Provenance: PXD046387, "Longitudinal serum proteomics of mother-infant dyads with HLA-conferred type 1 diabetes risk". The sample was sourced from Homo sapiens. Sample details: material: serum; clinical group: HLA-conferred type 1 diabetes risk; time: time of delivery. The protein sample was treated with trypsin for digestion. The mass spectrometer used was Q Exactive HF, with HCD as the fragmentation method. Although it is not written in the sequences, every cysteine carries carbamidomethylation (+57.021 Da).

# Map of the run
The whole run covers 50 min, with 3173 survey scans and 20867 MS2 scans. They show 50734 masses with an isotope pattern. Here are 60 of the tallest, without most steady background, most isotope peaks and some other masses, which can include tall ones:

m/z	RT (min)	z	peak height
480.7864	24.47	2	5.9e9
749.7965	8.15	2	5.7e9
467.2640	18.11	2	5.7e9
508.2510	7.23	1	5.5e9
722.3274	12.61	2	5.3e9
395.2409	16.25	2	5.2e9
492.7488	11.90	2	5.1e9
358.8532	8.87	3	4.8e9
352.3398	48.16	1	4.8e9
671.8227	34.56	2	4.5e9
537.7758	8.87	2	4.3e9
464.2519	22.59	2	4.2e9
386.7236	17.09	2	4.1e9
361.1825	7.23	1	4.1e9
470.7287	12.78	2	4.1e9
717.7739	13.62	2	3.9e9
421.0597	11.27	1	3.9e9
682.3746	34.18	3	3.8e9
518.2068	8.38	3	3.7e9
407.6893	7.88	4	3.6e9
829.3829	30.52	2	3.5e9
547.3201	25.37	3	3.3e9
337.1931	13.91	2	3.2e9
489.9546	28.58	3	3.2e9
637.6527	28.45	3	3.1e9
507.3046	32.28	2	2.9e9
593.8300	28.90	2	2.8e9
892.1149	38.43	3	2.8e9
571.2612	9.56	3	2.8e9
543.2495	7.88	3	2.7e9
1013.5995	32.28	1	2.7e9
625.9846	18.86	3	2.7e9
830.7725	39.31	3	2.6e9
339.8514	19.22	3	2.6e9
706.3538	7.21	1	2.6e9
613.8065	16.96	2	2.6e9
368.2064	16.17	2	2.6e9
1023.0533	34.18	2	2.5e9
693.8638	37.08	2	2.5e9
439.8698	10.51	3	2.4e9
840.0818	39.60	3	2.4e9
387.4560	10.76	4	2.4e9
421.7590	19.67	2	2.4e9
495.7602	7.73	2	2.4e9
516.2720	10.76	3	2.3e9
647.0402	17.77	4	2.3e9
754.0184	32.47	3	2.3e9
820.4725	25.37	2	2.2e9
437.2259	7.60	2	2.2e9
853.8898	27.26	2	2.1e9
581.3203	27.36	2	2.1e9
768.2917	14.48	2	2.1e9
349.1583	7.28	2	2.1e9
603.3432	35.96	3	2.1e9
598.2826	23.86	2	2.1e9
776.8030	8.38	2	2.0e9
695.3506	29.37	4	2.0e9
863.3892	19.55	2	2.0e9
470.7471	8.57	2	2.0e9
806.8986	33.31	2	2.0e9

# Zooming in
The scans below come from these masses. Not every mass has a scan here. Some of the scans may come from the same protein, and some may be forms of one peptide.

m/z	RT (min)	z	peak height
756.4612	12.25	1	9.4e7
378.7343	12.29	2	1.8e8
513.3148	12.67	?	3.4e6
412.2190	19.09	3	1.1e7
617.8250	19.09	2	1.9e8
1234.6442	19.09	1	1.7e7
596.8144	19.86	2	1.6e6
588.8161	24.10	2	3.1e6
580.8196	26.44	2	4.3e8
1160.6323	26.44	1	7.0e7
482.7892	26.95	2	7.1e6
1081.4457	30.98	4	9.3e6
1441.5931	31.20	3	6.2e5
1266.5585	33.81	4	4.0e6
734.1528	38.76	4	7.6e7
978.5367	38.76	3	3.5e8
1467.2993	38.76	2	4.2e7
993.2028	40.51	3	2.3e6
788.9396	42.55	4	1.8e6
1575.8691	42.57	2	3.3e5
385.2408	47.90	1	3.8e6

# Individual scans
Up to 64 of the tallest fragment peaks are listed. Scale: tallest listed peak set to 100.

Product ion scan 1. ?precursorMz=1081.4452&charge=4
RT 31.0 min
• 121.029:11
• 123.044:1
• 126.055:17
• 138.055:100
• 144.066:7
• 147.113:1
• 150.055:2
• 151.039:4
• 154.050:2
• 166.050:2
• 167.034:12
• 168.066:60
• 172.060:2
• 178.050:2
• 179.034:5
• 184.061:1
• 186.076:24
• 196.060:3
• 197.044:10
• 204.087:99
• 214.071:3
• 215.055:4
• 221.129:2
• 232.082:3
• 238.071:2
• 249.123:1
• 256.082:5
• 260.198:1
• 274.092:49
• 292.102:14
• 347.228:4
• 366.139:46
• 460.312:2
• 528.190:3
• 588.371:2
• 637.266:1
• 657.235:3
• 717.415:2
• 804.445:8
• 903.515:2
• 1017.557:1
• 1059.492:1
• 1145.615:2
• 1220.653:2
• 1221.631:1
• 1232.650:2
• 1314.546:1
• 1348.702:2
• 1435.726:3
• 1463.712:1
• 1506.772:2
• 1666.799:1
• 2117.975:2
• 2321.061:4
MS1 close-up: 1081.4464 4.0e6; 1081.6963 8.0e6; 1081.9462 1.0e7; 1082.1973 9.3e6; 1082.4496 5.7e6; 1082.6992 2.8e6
Candidate peptides:
1) TFSSMTCASGAN[Glycan:HexNAc4Hex5NeuAc2]VSEQLSLK (prob. 90%)
Source protein: Pregnancy zone protein (PZP, P20742)
Matched peaks:
mz,ion
147.113,y1
260.198,y2
347.228,y3
460.312,y4
588.371,y5
717.415,y6
804.445,y7
903.515,y8
1017.557,y9
1145.615,y11
1232.650,y12
1463.712,y14
249.123,b2
1314.546,b13
637.266,b6-H2O
221.129,a2
138.055,oxonium HexNAc fragment
144.066,oxonium HexNAc fragment
168.066,oxonium HexNAc-2H2O
186.076,oxonium HexNAc-H2O
204.087,oxonium HexNAc
274.092,oxonium NeuAc-H2O
292.102,oxonium NeuAc
366.139,oxonium HexHexNAc
528.190,oxonium Hex2HexNAc
657.235,oxonium HexHexNAcNeuAc
1059.492,Y0^2
2117.975,Y0
2321.061,Y1

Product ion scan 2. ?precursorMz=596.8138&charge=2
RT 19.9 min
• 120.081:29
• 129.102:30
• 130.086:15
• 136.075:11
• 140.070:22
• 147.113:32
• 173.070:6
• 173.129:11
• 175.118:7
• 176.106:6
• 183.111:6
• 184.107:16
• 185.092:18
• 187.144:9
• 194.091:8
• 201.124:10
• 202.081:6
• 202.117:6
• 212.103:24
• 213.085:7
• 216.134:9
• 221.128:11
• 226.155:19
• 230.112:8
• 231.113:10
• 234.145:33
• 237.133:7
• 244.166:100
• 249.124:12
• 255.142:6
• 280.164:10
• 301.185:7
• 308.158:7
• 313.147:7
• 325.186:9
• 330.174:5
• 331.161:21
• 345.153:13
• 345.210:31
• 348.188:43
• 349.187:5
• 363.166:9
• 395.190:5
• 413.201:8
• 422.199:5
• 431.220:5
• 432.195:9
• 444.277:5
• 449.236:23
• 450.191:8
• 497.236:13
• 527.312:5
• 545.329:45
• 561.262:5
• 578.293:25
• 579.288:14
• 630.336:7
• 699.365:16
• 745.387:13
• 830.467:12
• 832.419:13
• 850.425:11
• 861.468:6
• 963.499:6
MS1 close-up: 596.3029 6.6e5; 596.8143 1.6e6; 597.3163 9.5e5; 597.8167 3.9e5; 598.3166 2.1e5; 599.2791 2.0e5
Candidate peptides:
1) QTLSW[Dioxidation]TVTPK (prob. 90%)
Source protein: Pregnancy zone protein (PZP, P20742)
Matched peaks:
mz,ion
147.113,y1
244.166,y2
345.210,y3
444.277,y4
545.329,y5
850.425,y7
963.499,y8
230.112,b2
129.102,y1-H2O
130.086,y1-NH3
226.155,y2-H2O
527.312,y5-H2O
745.387,y6-H2O
832.419,y7-H2O
212.103,b2-H2O
213.085,b2-NH3
325.186,b3-H2O
413.201,b4-NH3
202.117,a2

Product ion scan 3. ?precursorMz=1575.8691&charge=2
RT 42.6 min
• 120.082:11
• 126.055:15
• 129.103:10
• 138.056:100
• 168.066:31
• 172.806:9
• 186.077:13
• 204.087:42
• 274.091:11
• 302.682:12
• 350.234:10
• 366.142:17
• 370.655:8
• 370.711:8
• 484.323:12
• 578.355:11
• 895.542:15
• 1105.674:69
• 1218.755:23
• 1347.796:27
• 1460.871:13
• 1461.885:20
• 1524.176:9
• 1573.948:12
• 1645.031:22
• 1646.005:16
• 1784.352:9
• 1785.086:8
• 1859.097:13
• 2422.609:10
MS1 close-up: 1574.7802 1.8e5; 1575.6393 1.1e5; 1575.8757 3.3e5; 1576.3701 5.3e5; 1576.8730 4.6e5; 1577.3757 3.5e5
Candidate peptides:
1) GGVEDEATLSAYVTIALLEIPLPVTNPIVR (prob. 90%)
Source protein: Pregnancy zone protein (PZP, P20742)
Matched peaks:
mz,ion
484.323,y4
895.542,y8
1105.674,y10
1218.755,y11
1347.796,y12
1460.871,y13
1573.948,y14
1645.031,y15
1461.885,y13 M+1

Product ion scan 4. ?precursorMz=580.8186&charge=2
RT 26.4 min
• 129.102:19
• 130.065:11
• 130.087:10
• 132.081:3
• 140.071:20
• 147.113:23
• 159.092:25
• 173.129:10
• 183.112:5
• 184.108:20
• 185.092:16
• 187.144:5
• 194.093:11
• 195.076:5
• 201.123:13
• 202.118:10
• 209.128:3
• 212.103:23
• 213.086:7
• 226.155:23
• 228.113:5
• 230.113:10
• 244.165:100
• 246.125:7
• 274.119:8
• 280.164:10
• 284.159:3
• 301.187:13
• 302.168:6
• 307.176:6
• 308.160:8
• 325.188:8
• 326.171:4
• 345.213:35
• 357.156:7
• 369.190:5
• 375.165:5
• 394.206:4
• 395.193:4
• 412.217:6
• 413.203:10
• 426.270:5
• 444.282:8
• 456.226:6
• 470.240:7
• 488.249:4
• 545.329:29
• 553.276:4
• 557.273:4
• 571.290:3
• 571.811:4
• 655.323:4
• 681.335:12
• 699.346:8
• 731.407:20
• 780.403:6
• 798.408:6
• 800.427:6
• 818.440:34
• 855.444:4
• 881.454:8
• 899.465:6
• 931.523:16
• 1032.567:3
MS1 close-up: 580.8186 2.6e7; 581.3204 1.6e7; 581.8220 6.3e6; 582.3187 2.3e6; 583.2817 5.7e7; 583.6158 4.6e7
Relative to scan 2, the neutral mass is about 31.99 Da lighter. Shared peaks include that scan's b2, y1, y2, y3, y4 and y5. Shifted by that mass: scan 2's y7 to 818.440, y8 to 931.523.
Candidate peptides:
1) QTLSWTVTPK (prob. 99%)
Source protein: Pregnancy zone protein (PZP, P20742)
Matched peaks:
mz,ion
147.113,y1
244.165,y2
345.213,y3
444.282,y4
545.329,y5
731.407,y6
818.440,y7
931.523,y8
1032.567,y9
230.113,b2
129.102,y1-H2O
130.087,y1-NH3
226.155,y2-H2O
426.270,y4-H2O
800.427,y7-H2O
212.103,b2-H2O
213.086,b2-NH3
325.188,b3-H2O
326.171,b3-NH3
412.217,b4-H2O
413.203,b4-NH3
699.346,b6-H2O
798.408,b7-H2O
899.465,b8-H2O
202.118,a2
571.811,precursor-H2O^2
173.129,internal-LS-CO
183.112,internal-LS-H2O
201.123,internal-LS
246.125,internal-SW-CO
274.119,internal-SW
284.159,internal-TLS-H2O
302.168,internal-TLS
357.156,internal-SWT-H2O
375.165,internal-SWT
488.249,internal-TLSW
159.092,immonium W

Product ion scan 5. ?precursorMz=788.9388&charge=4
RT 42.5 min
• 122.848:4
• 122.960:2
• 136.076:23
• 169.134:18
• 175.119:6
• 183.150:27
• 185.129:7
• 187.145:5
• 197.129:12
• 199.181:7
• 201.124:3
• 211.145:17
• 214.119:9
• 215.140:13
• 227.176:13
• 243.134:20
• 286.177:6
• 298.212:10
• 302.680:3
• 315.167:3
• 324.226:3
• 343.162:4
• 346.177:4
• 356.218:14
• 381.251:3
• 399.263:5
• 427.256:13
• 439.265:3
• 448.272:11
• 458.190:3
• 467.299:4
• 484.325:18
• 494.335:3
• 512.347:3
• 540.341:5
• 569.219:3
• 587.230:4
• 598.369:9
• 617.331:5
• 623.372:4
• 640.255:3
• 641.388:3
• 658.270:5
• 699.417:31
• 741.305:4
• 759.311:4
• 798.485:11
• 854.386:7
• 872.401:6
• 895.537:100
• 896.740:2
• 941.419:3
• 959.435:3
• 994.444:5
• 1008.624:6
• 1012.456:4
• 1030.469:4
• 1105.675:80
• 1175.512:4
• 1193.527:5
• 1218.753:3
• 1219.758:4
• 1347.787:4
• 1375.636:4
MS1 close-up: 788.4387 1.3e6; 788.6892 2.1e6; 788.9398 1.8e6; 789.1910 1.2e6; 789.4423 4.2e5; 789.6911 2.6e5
Candidate peptides:
1) GGVEDEATLSAYVTIALLEIPLPVTNPIVR via the M+2 peak (prob. 99%)
Source protein: Pregnancy zone protein (PZP, P20742)
Matched peaks:
mz,ion
175.119,y1
484.325,y4
598.369,y5
699.417,y6
798.485,y7
895.537,y8
448.272,y8^2
1008.624,y9
1105.675,y10
1218.753,y11
214.119,b3
343.162,b4
458.190,b5
587.230,b6
658.270,b7
759.311,b8
872.401,b9
959.435,b10
1030.469,b11
1193.527,b12
467.299,y4-NH3
439.265,y8-H2O^2
569.219,b6-H2O
640.255,b7-H2O
741.305,b8-H2O
854.386,b9-H2O
941.419,b10-H2O
1012.456,b11-H2O
1375.636,b14-H2O
315.167,a4
169.134,internal-PV-CO
183.150,internal-IP-CO
185.129,internal-IA
187.145,internal-TL-CO
197.129,internal-PV
199.181,internal-LL-CO
201.124,internal-LS
211.145,internal-IP
215.140,internal-TL
227.176,internal-LL
243.134,internal-LE
286.177,internal-ATL
298.212,internal-IAL
324.226,internal-IPL
356.218,internal-LLE
399.263,internal-TIAL
427.256,internal-ALLE
136.076,immonium Y
1219.758,y11 M+1

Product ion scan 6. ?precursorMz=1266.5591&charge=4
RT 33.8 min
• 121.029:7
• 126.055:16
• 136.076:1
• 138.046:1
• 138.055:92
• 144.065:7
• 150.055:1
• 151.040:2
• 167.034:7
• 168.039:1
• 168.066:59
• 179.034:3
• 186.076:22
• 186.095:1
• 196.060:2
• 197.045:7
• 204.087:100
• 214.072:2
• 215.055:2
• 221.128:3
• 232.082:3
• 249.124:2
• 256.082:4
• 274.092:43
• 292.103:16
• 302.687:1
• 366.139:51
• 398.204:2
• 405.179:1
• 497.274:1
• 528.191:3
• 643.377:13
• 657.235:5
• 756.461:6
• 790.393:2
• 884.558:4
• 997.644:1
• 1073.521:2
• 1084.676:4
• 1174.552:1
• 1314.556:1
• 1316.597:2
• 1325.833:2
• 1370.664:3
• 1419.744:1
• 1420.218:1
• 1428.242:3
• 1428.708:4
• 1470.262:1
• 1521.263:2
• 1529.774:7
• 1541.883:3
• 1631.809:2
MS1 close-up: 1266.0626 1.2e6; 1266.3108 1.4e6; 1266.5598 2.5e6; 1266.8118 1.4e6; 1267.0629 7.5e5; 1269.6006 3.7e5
Candidate peptides: none found

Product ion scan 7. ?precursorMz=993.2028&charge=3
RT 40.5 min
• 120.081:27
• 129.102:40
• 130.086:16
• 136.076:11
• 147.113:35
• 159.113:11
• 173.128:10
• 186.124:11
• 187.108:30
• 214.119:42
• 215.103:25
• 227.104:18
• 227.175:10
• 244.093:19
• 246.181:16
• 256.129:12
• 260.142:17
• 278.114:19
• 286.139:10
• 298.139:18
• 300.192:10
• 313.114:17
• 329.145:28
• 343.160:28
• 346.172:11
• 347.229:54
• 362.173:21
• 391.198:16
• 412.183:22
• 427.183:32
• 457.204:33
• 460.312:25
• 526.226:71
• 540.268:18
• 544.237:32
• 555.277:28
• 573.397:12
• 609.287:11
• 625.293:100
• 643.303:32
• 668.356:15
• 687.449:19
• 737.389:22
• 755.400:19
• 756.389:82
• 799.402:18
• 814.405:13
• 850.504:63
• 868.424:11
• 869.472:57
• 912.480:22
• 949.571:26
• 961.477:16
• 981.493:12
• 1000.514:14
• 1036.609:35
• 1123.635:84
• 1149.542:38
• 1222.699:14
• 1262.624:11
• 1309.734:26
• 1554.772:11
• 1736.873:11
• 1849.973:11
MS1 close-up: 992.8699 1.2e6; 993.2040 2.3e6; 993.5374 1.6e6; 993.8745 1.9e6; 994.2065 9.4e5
Candidate peptides:
1) AVDQS[Formyl]VLLM[Oxidation]KPEAELSVSSVYNLLTVK (prob. 25%)
2) AVDQSVLLM[Oxidation]K[Formyl]PEAELSVSSVYNLLTVK (prob. 5%)
3) none of these (prob. 70%)
Positional isomers that this scan does not fully resolve.
Source protein: Pregnancy zone protein (PZP, P20742), if the peptide is right
Matched peaks, assuming the first:
mz,ion
147.113,y1
246.181,y2
347.229,y3
460.312,y4
573.397,y5
850.504,y7
949.571,y8
1036.609,y9
1123.635,y10
1222.699,y11
1309.734,y12
286.139,b3
129.102,y1-H2O
130.086,y1-NH3
298.139,internal-PEA
300.192,internal-LSV
343.160,internal-VDQ
391.198,internal-YNL
427.183,internal-PEAE
540.268,internal-PEAEL
136.076,immonium Y

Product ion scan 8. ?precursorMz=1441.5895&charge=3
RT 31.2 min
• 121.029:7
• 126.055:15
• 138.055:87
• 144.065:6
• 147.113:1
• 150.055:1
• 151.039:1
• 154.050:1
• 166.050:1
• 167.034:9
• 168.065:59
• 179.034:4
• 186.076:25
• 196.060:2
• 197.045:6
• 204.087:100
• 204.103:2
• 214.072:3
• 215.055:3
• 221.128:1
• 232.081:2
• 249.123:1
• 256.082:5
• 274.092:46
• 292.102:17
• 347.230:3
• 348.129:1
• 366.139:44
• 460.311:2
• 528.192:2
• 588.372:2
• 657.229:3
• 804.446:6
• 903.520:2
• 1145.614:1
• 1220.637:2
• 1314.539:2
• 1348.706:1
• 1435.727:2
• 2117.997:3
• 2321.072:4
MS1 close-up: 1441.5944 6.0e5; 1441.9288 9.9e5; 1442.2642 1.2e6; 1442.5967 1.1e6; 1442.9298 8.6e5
Candidate peptides:
1) TFSSMTCASGAN[Glycan:HexNAc4Hex5NeuAc2]VSEQLSLK (prob. 90%)
Source protein: Pregnancy zone protein (PZP, P20742)
Matched peaks:
mz,ion
147.113,y1
347.230,y3
460.311,y4
588.372,y5
804.446,y7
903.520,y8
1145.614,y11
249.123,b2
1314.539,b13
221.128,a2
138.055,oxonium HexNAc fragment
144.065,oxonium HexNAc fragment
168.065,oxonium HexNAc-2H2O
186.076,oxonium HexNAc-H2O
204.087,oxonium HexNAc
274.092,oxonium NeuAc-H2O
292.102,oxonium NeuAc
366.139,oxonium HexHexNAc
528.192,oxonium Hex2HexNAc
657.229,oxonium HexHexNAcNeuAc
2117.997,Y0
2321.072,Y1

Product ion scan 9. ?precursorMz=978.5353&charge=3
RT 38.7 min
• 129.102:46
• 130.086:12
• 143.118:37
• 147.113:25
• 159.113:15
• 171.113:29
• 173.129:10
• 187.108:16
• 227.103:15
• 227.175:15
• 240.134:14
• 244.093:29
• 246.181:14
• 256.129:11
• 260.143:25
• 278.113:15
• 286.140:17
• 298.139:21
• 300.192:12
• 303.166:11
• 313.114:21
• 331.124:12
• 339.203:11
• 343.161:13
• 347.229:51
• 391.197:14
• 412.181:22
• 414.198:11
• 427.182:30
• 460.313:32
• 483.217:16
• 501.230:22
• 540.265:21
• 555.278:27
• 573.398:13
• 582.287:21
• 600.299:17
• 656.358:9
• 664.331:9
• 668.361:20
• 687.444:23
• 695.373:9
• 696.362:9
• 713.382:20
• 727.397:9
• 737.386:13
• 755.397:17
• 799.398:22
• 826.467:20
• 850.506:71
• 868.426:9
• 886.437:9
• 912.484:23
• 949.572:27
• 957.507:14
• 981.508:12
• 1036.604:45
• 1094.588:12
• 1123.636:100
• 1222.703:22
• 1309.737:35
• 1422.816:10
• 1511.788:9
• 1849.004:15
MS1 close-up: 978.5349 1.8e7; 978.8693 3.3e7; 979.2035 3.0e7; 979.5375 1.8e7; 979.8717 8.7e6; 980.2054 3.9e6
Candidate peptides:
1) AVDQSVLLMKPEAELSVSSVYNLLTVK (prob. 99%)
Source protein: Pregnancy zone protein (PZP, P20742)
Matched peaks:
mz,ion
147.113,y1
246.181,y2
347.229,y3
460.313,y4
573.398,y5
687.444,y6
850.506,y7
949.572,y8
1036.604,y9
1123.636,y10
1222.703,y11
1309.737,y12
1422.816,y13
1849.004,y17
171.113,b2
286.140,b3
414.198,b4
501.230,b5
600.299,b6
713.382,b7
826.467,b8
957.507,b9
656.358,b12^2
1511.788,b14
129.102,y1-H2O
130.086,y1-NH3
483.217,b5-H2O
582.287,b6-H2O
695.373,b7-H2O
696.362,b7-NH3
143.118,a2
159.113,internal-SV-CO
187.108,internal-SV
227.103,internal-PE
227.175,internal-LL
244.093,internal-DQ
260.143,internal-MK
278.113,internal-YN
298.139,internal-PEA
300.192,internal-SVL
313.114,internal-DQS-H2O
331.124,internal-DQS
343.161,internal-VDQ
391.197,internal-YNL
427.182,internal-PEAE
540.265,internal-PEAEL

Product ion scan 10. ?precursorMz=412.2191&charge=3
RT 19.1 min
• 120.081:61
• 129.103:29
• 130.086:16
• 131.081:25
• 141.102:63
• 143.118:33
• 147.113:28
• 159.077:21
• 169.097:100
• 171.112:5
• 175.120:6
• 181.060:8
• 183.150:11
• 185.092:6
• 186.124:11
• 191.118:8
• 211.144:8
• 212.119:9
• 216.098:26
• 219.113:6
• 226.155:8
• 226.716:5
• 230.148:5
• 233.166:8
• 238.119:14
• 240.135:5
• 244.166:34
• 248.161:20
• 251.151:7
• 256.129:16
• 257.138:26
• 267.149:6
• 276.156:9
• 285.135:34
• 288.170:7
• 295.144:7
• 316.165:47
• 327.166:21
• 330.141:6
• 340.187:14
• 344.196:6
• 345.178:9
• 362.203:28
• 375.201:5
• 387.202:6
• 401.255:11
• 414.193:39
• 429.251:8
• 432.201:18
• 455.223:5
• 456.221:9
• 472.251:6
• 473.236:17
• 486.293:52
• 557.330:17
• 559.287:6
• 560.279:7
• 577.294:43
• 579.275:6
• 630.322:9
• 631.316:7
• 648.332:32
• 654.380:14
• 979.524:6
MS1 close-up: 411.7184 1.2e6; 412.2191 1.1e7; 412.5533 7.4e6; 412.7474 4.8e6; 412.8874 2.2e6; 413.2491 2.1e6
Candidate peptides:
1) ASPAFLASQNTK (prob. 99%)
Source protein: Pregnancy zone protein (PZP, P20742)
Matched peaks:
mz,ion
147.113,y1
248.161,y2
362.203,y3
577.294,y5
648.332,y6
979.524,y9
159.077,b2
256.129,b3
327.166,b4
129.103,y1-H2O
130.086,y1-NH3
230.148,y2-H2O
344.196,y3-H2O
345.178,y3-NH3
472.251,y4-H2O
473.236,y4-NH3
559.287,y5-H2O
630.322,y6-H2O
238.119,b3-H2O
456.221,b5-H2O
131.081,a2
316.165,internal-PAF
330.141,internal-SQN
429.251,internal-PAFL
120.081,immonium F

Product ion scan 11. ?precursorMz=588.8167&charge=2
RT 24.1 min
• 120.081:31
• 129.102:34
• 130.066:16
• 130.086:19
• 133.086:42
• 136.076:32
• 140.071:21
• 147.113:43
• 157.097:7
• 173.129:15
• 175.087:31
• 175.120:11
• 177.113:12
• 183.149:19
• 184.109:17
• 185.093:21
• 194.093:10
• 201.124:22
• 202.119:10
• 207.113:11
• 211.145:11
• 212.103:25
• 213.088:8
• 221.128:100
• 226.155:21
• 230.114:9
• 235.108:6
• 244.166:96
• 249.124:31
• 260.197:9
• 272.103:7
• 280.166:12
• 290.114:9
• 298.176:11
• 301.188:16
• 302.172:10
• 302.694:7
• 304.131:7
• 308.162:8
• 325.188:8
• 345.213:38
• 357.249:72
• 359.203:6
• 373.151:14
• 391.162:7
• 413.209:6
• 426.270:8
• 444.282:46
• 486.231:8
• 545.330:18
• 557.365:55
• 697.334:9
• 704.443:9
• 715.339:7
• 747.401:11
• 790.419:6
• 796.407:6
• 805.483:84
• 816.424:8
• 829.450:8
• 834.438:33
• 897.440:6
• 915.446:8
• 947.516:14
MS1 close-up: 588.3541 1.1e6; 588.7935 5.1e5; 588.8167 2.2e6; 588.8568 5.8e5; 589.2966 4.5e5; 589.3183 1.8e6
Against scan 4, this peptide measures about 16.00 Da heavier. The peaks in common include scan 4's b2, y1, y2, y3, y4 and y5. Shifted by that mass: that scan's y6 to 747.401, y7 to 834.438, y8 to 947.516.
Candidate peptides:
1) QTLSW[Oxidation]TVTPK (prob. 90%)
Source protein: Pregnancy zone protein (PZP, P20742)
Matched peaks:
mz,ion
147.113,y1
244.166,y2
345.213,y3
444.282,y4
545.330,y5
747.401,y6
834.438,y7
947.516,y8
230.114,b2
129.102,y1-H2O
130.086,y1-NH3
226.155,y2-H2O
426.270,y4-H2O
816.424,y7-H2O
212.103,b2-H2O
213.088,b2-NH3
325.188,b3-H2O
715.339,b6-H2O
202.119,a2
280.166,internal-VTP-H2O
298.176,internal-VTP
302.172,internal-TLS
373.151,internal-SW[Oxidation]T-H2O
391.162,internal-SW[Oxidation]T

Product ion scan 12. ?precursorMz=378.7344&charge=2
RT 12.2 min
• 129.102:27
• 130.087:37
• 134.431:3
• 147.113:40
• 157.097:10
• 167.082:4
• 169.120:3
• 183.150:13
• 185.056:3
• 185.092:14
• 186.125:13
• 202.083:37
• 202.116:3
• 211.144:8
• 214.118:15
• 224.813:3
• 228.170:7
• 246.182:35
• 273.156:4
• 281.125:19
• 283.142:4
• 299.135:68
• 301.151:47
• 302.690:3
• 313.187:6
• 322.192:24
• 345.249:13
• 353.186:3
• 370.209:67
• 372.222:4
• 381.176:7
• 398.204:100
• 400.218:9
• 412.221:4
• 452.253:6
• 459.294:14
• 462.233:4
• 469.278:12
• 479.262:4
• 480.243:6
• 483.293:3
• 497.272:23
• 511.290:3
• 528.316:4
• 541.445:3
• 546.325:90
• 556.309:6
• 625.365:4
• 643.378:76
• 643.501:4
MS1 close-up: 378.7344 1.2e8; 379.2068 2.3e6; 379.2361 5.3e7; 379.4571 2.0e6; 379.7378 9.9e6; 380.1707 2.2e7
Candidate peptides:
1) LPSNVVK (prob. 99%)
Source protein: Pregnancy zone protein (PZP, P20742)
Matched peaks:
mz,ion
147.113,y1
246.182,y2
345.249,y3
459.294,y4
546.325,y5
643.378,y6
322.192,y6^2
211.144,b2
412.221,b4
511.290,b5
129.102,y1-H2O
130.087,y1-NH3
228.170,y2-H2O
528.316,y5-H2O
625.365,y6-H2O
313.187,y6-H2O^2
183.150,a2
483.293,a5
157.097,internal-PS-CO
167.082,internal-PS-H2O
185.092,internal-PS
186.125,internal-NV-CO
202.083,internal-SN
214.118,internal-NV
281.125,internal-PSN-H2O
283.142,internal-SNV-H2O
299.135,internal-PSN
301.151,internal-SNV
398.204,internal-PSNV
400.218,internal-SNVV
497.272,internal-PSNVV

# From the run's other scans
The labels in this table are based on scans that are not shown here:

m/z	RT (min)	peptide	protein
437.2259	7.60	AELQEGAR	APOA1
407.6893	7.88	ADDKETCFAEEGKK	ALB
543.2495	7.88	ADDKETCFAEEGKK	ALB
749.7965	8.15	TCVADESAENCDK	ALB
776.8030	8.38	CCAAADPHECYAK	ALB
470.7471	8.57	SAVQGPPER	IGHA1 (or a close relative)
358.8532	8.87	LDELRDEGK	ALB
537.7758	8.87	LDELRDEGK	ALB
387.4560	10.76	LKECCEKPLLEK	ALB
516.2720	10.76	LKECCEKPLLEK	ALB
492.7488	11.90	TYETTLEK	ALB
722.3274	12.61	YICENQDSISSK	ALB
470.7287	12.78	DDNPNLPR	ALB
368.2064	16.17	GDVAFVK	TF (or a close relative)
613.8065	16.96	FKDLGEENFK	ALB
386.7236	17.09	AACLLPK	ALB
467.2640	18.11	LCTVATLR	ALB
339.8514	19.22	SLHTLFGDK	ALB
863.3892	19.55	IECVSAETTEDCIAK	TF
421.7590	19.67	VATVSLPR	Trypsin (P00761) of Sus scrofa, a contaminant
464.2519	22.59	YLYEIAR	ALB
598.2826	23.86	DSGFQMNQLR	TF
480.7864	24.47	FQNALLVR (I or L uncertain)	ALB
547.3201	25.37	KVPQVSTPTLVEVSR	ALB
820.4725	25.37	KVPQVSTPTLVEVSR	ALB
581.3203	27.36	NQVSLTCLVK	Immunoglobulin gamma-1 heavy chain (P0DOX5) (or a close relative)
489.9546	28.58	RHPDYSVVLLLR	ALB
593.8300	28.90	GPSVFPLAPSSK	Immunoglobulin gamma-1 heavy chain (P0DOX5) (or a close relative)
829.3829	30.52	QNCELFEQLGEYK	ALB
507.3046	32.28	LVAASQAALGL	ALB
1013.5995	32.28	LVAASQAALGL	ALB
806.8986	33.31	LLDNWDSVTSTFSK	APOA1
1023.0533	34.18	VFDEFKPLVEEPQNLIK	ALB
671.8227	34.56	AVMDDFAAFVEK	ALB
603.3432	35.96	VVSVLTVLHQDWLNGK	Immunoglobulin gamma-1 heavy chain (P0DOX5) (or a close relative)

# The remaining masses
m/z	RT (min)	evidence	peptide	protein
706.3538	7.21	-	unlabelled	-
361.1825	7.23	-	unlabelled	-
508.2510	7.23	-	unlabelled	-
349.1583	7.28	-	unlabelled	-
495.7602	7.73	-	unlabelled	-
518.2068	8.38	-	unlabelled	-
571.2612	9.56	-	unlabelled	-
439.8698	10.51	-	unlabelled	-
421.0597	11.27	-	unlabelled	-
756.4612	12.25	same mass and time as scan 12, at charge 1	LPSNVVK	PZP
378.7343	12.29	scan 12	LPSNVVK	PZP
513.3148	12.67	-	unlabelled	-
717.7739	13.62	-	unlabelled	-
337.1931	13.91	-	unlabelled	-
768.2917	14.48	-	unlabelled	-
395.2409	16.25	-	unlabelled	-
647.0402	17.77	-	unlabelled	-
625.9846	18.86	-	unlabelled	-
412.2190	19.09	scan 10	ASPAFLASQNTK	PZP
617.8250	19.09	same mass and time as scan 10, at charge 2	ASPAFLASQNTK	PZP
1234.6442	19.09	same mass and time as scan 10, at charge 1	ASPAFLASQNTK	PZP
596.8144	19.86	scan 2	QTLSW[Dioxidation]TVTPK	PZP
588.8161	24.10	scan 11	QTLSW[Oxidation]TVTPK	PZP
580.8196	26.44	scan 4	QTLSWTVTPK	PZP
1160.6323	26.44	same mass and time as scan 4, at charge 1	QTLSWTVTPK	PZP
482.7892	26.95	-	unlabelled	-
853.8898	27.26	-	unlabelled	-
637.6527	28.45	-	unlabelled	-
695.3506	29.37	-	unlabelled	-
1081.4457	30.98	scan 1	TFSSMTCASGAN[Glycan:HexNAc4Hex5NeuAc2]VSEQLSLK	PZP
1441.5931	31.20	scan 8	TFSSMTCASGAN[Glycan:HexNAc4Hex5NeuAc2]VSEQLSLK	PZP
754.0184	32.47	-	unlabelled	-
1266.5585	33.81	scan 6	unlabelled	-
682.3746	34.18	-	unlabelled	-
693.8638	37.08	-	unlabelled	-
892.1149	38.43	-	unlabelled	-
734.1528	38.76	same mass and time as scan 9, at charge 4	AVDQSVLLMKPEAELSVSSVYNLLTVK	PZP
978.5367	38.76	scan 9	AVDQSVLLMKPEAELSVSSVYNLLTVK	PZP
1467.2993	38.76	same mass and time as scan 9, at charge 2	AVDQSVLLMKPEAELSVSSVYNLLTVK	PZP
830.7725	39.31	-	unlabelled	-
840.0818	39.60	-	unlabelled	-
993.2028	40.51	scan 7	AVDQS[Formyl]VLLM[Oxidation]KPEAELSVSSVYNLLTVK (only a guess)	PZP, if the peptide is right
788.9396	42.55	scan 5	GGVEDEATLSAYVTIALLEIPLPVTNPIVR via the M+2 peak	PZP
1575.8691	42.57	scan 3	GGVEDEATLSAYVTIALLEIPLPVTNPIVR	PZP
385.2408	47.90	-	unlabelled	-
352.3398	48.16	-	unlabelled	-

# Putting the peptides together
- Scans 1, 2, 3, 4, 5, 8, 9, 10, 11 and 12: 6 peptides of Pregnancy zone protein (PZP, P20742). These scans cover residues 595-621, 836-847, 860-869, 921-947 and 1099-1128 of its 1482 residues. Scan 7 may belong here too.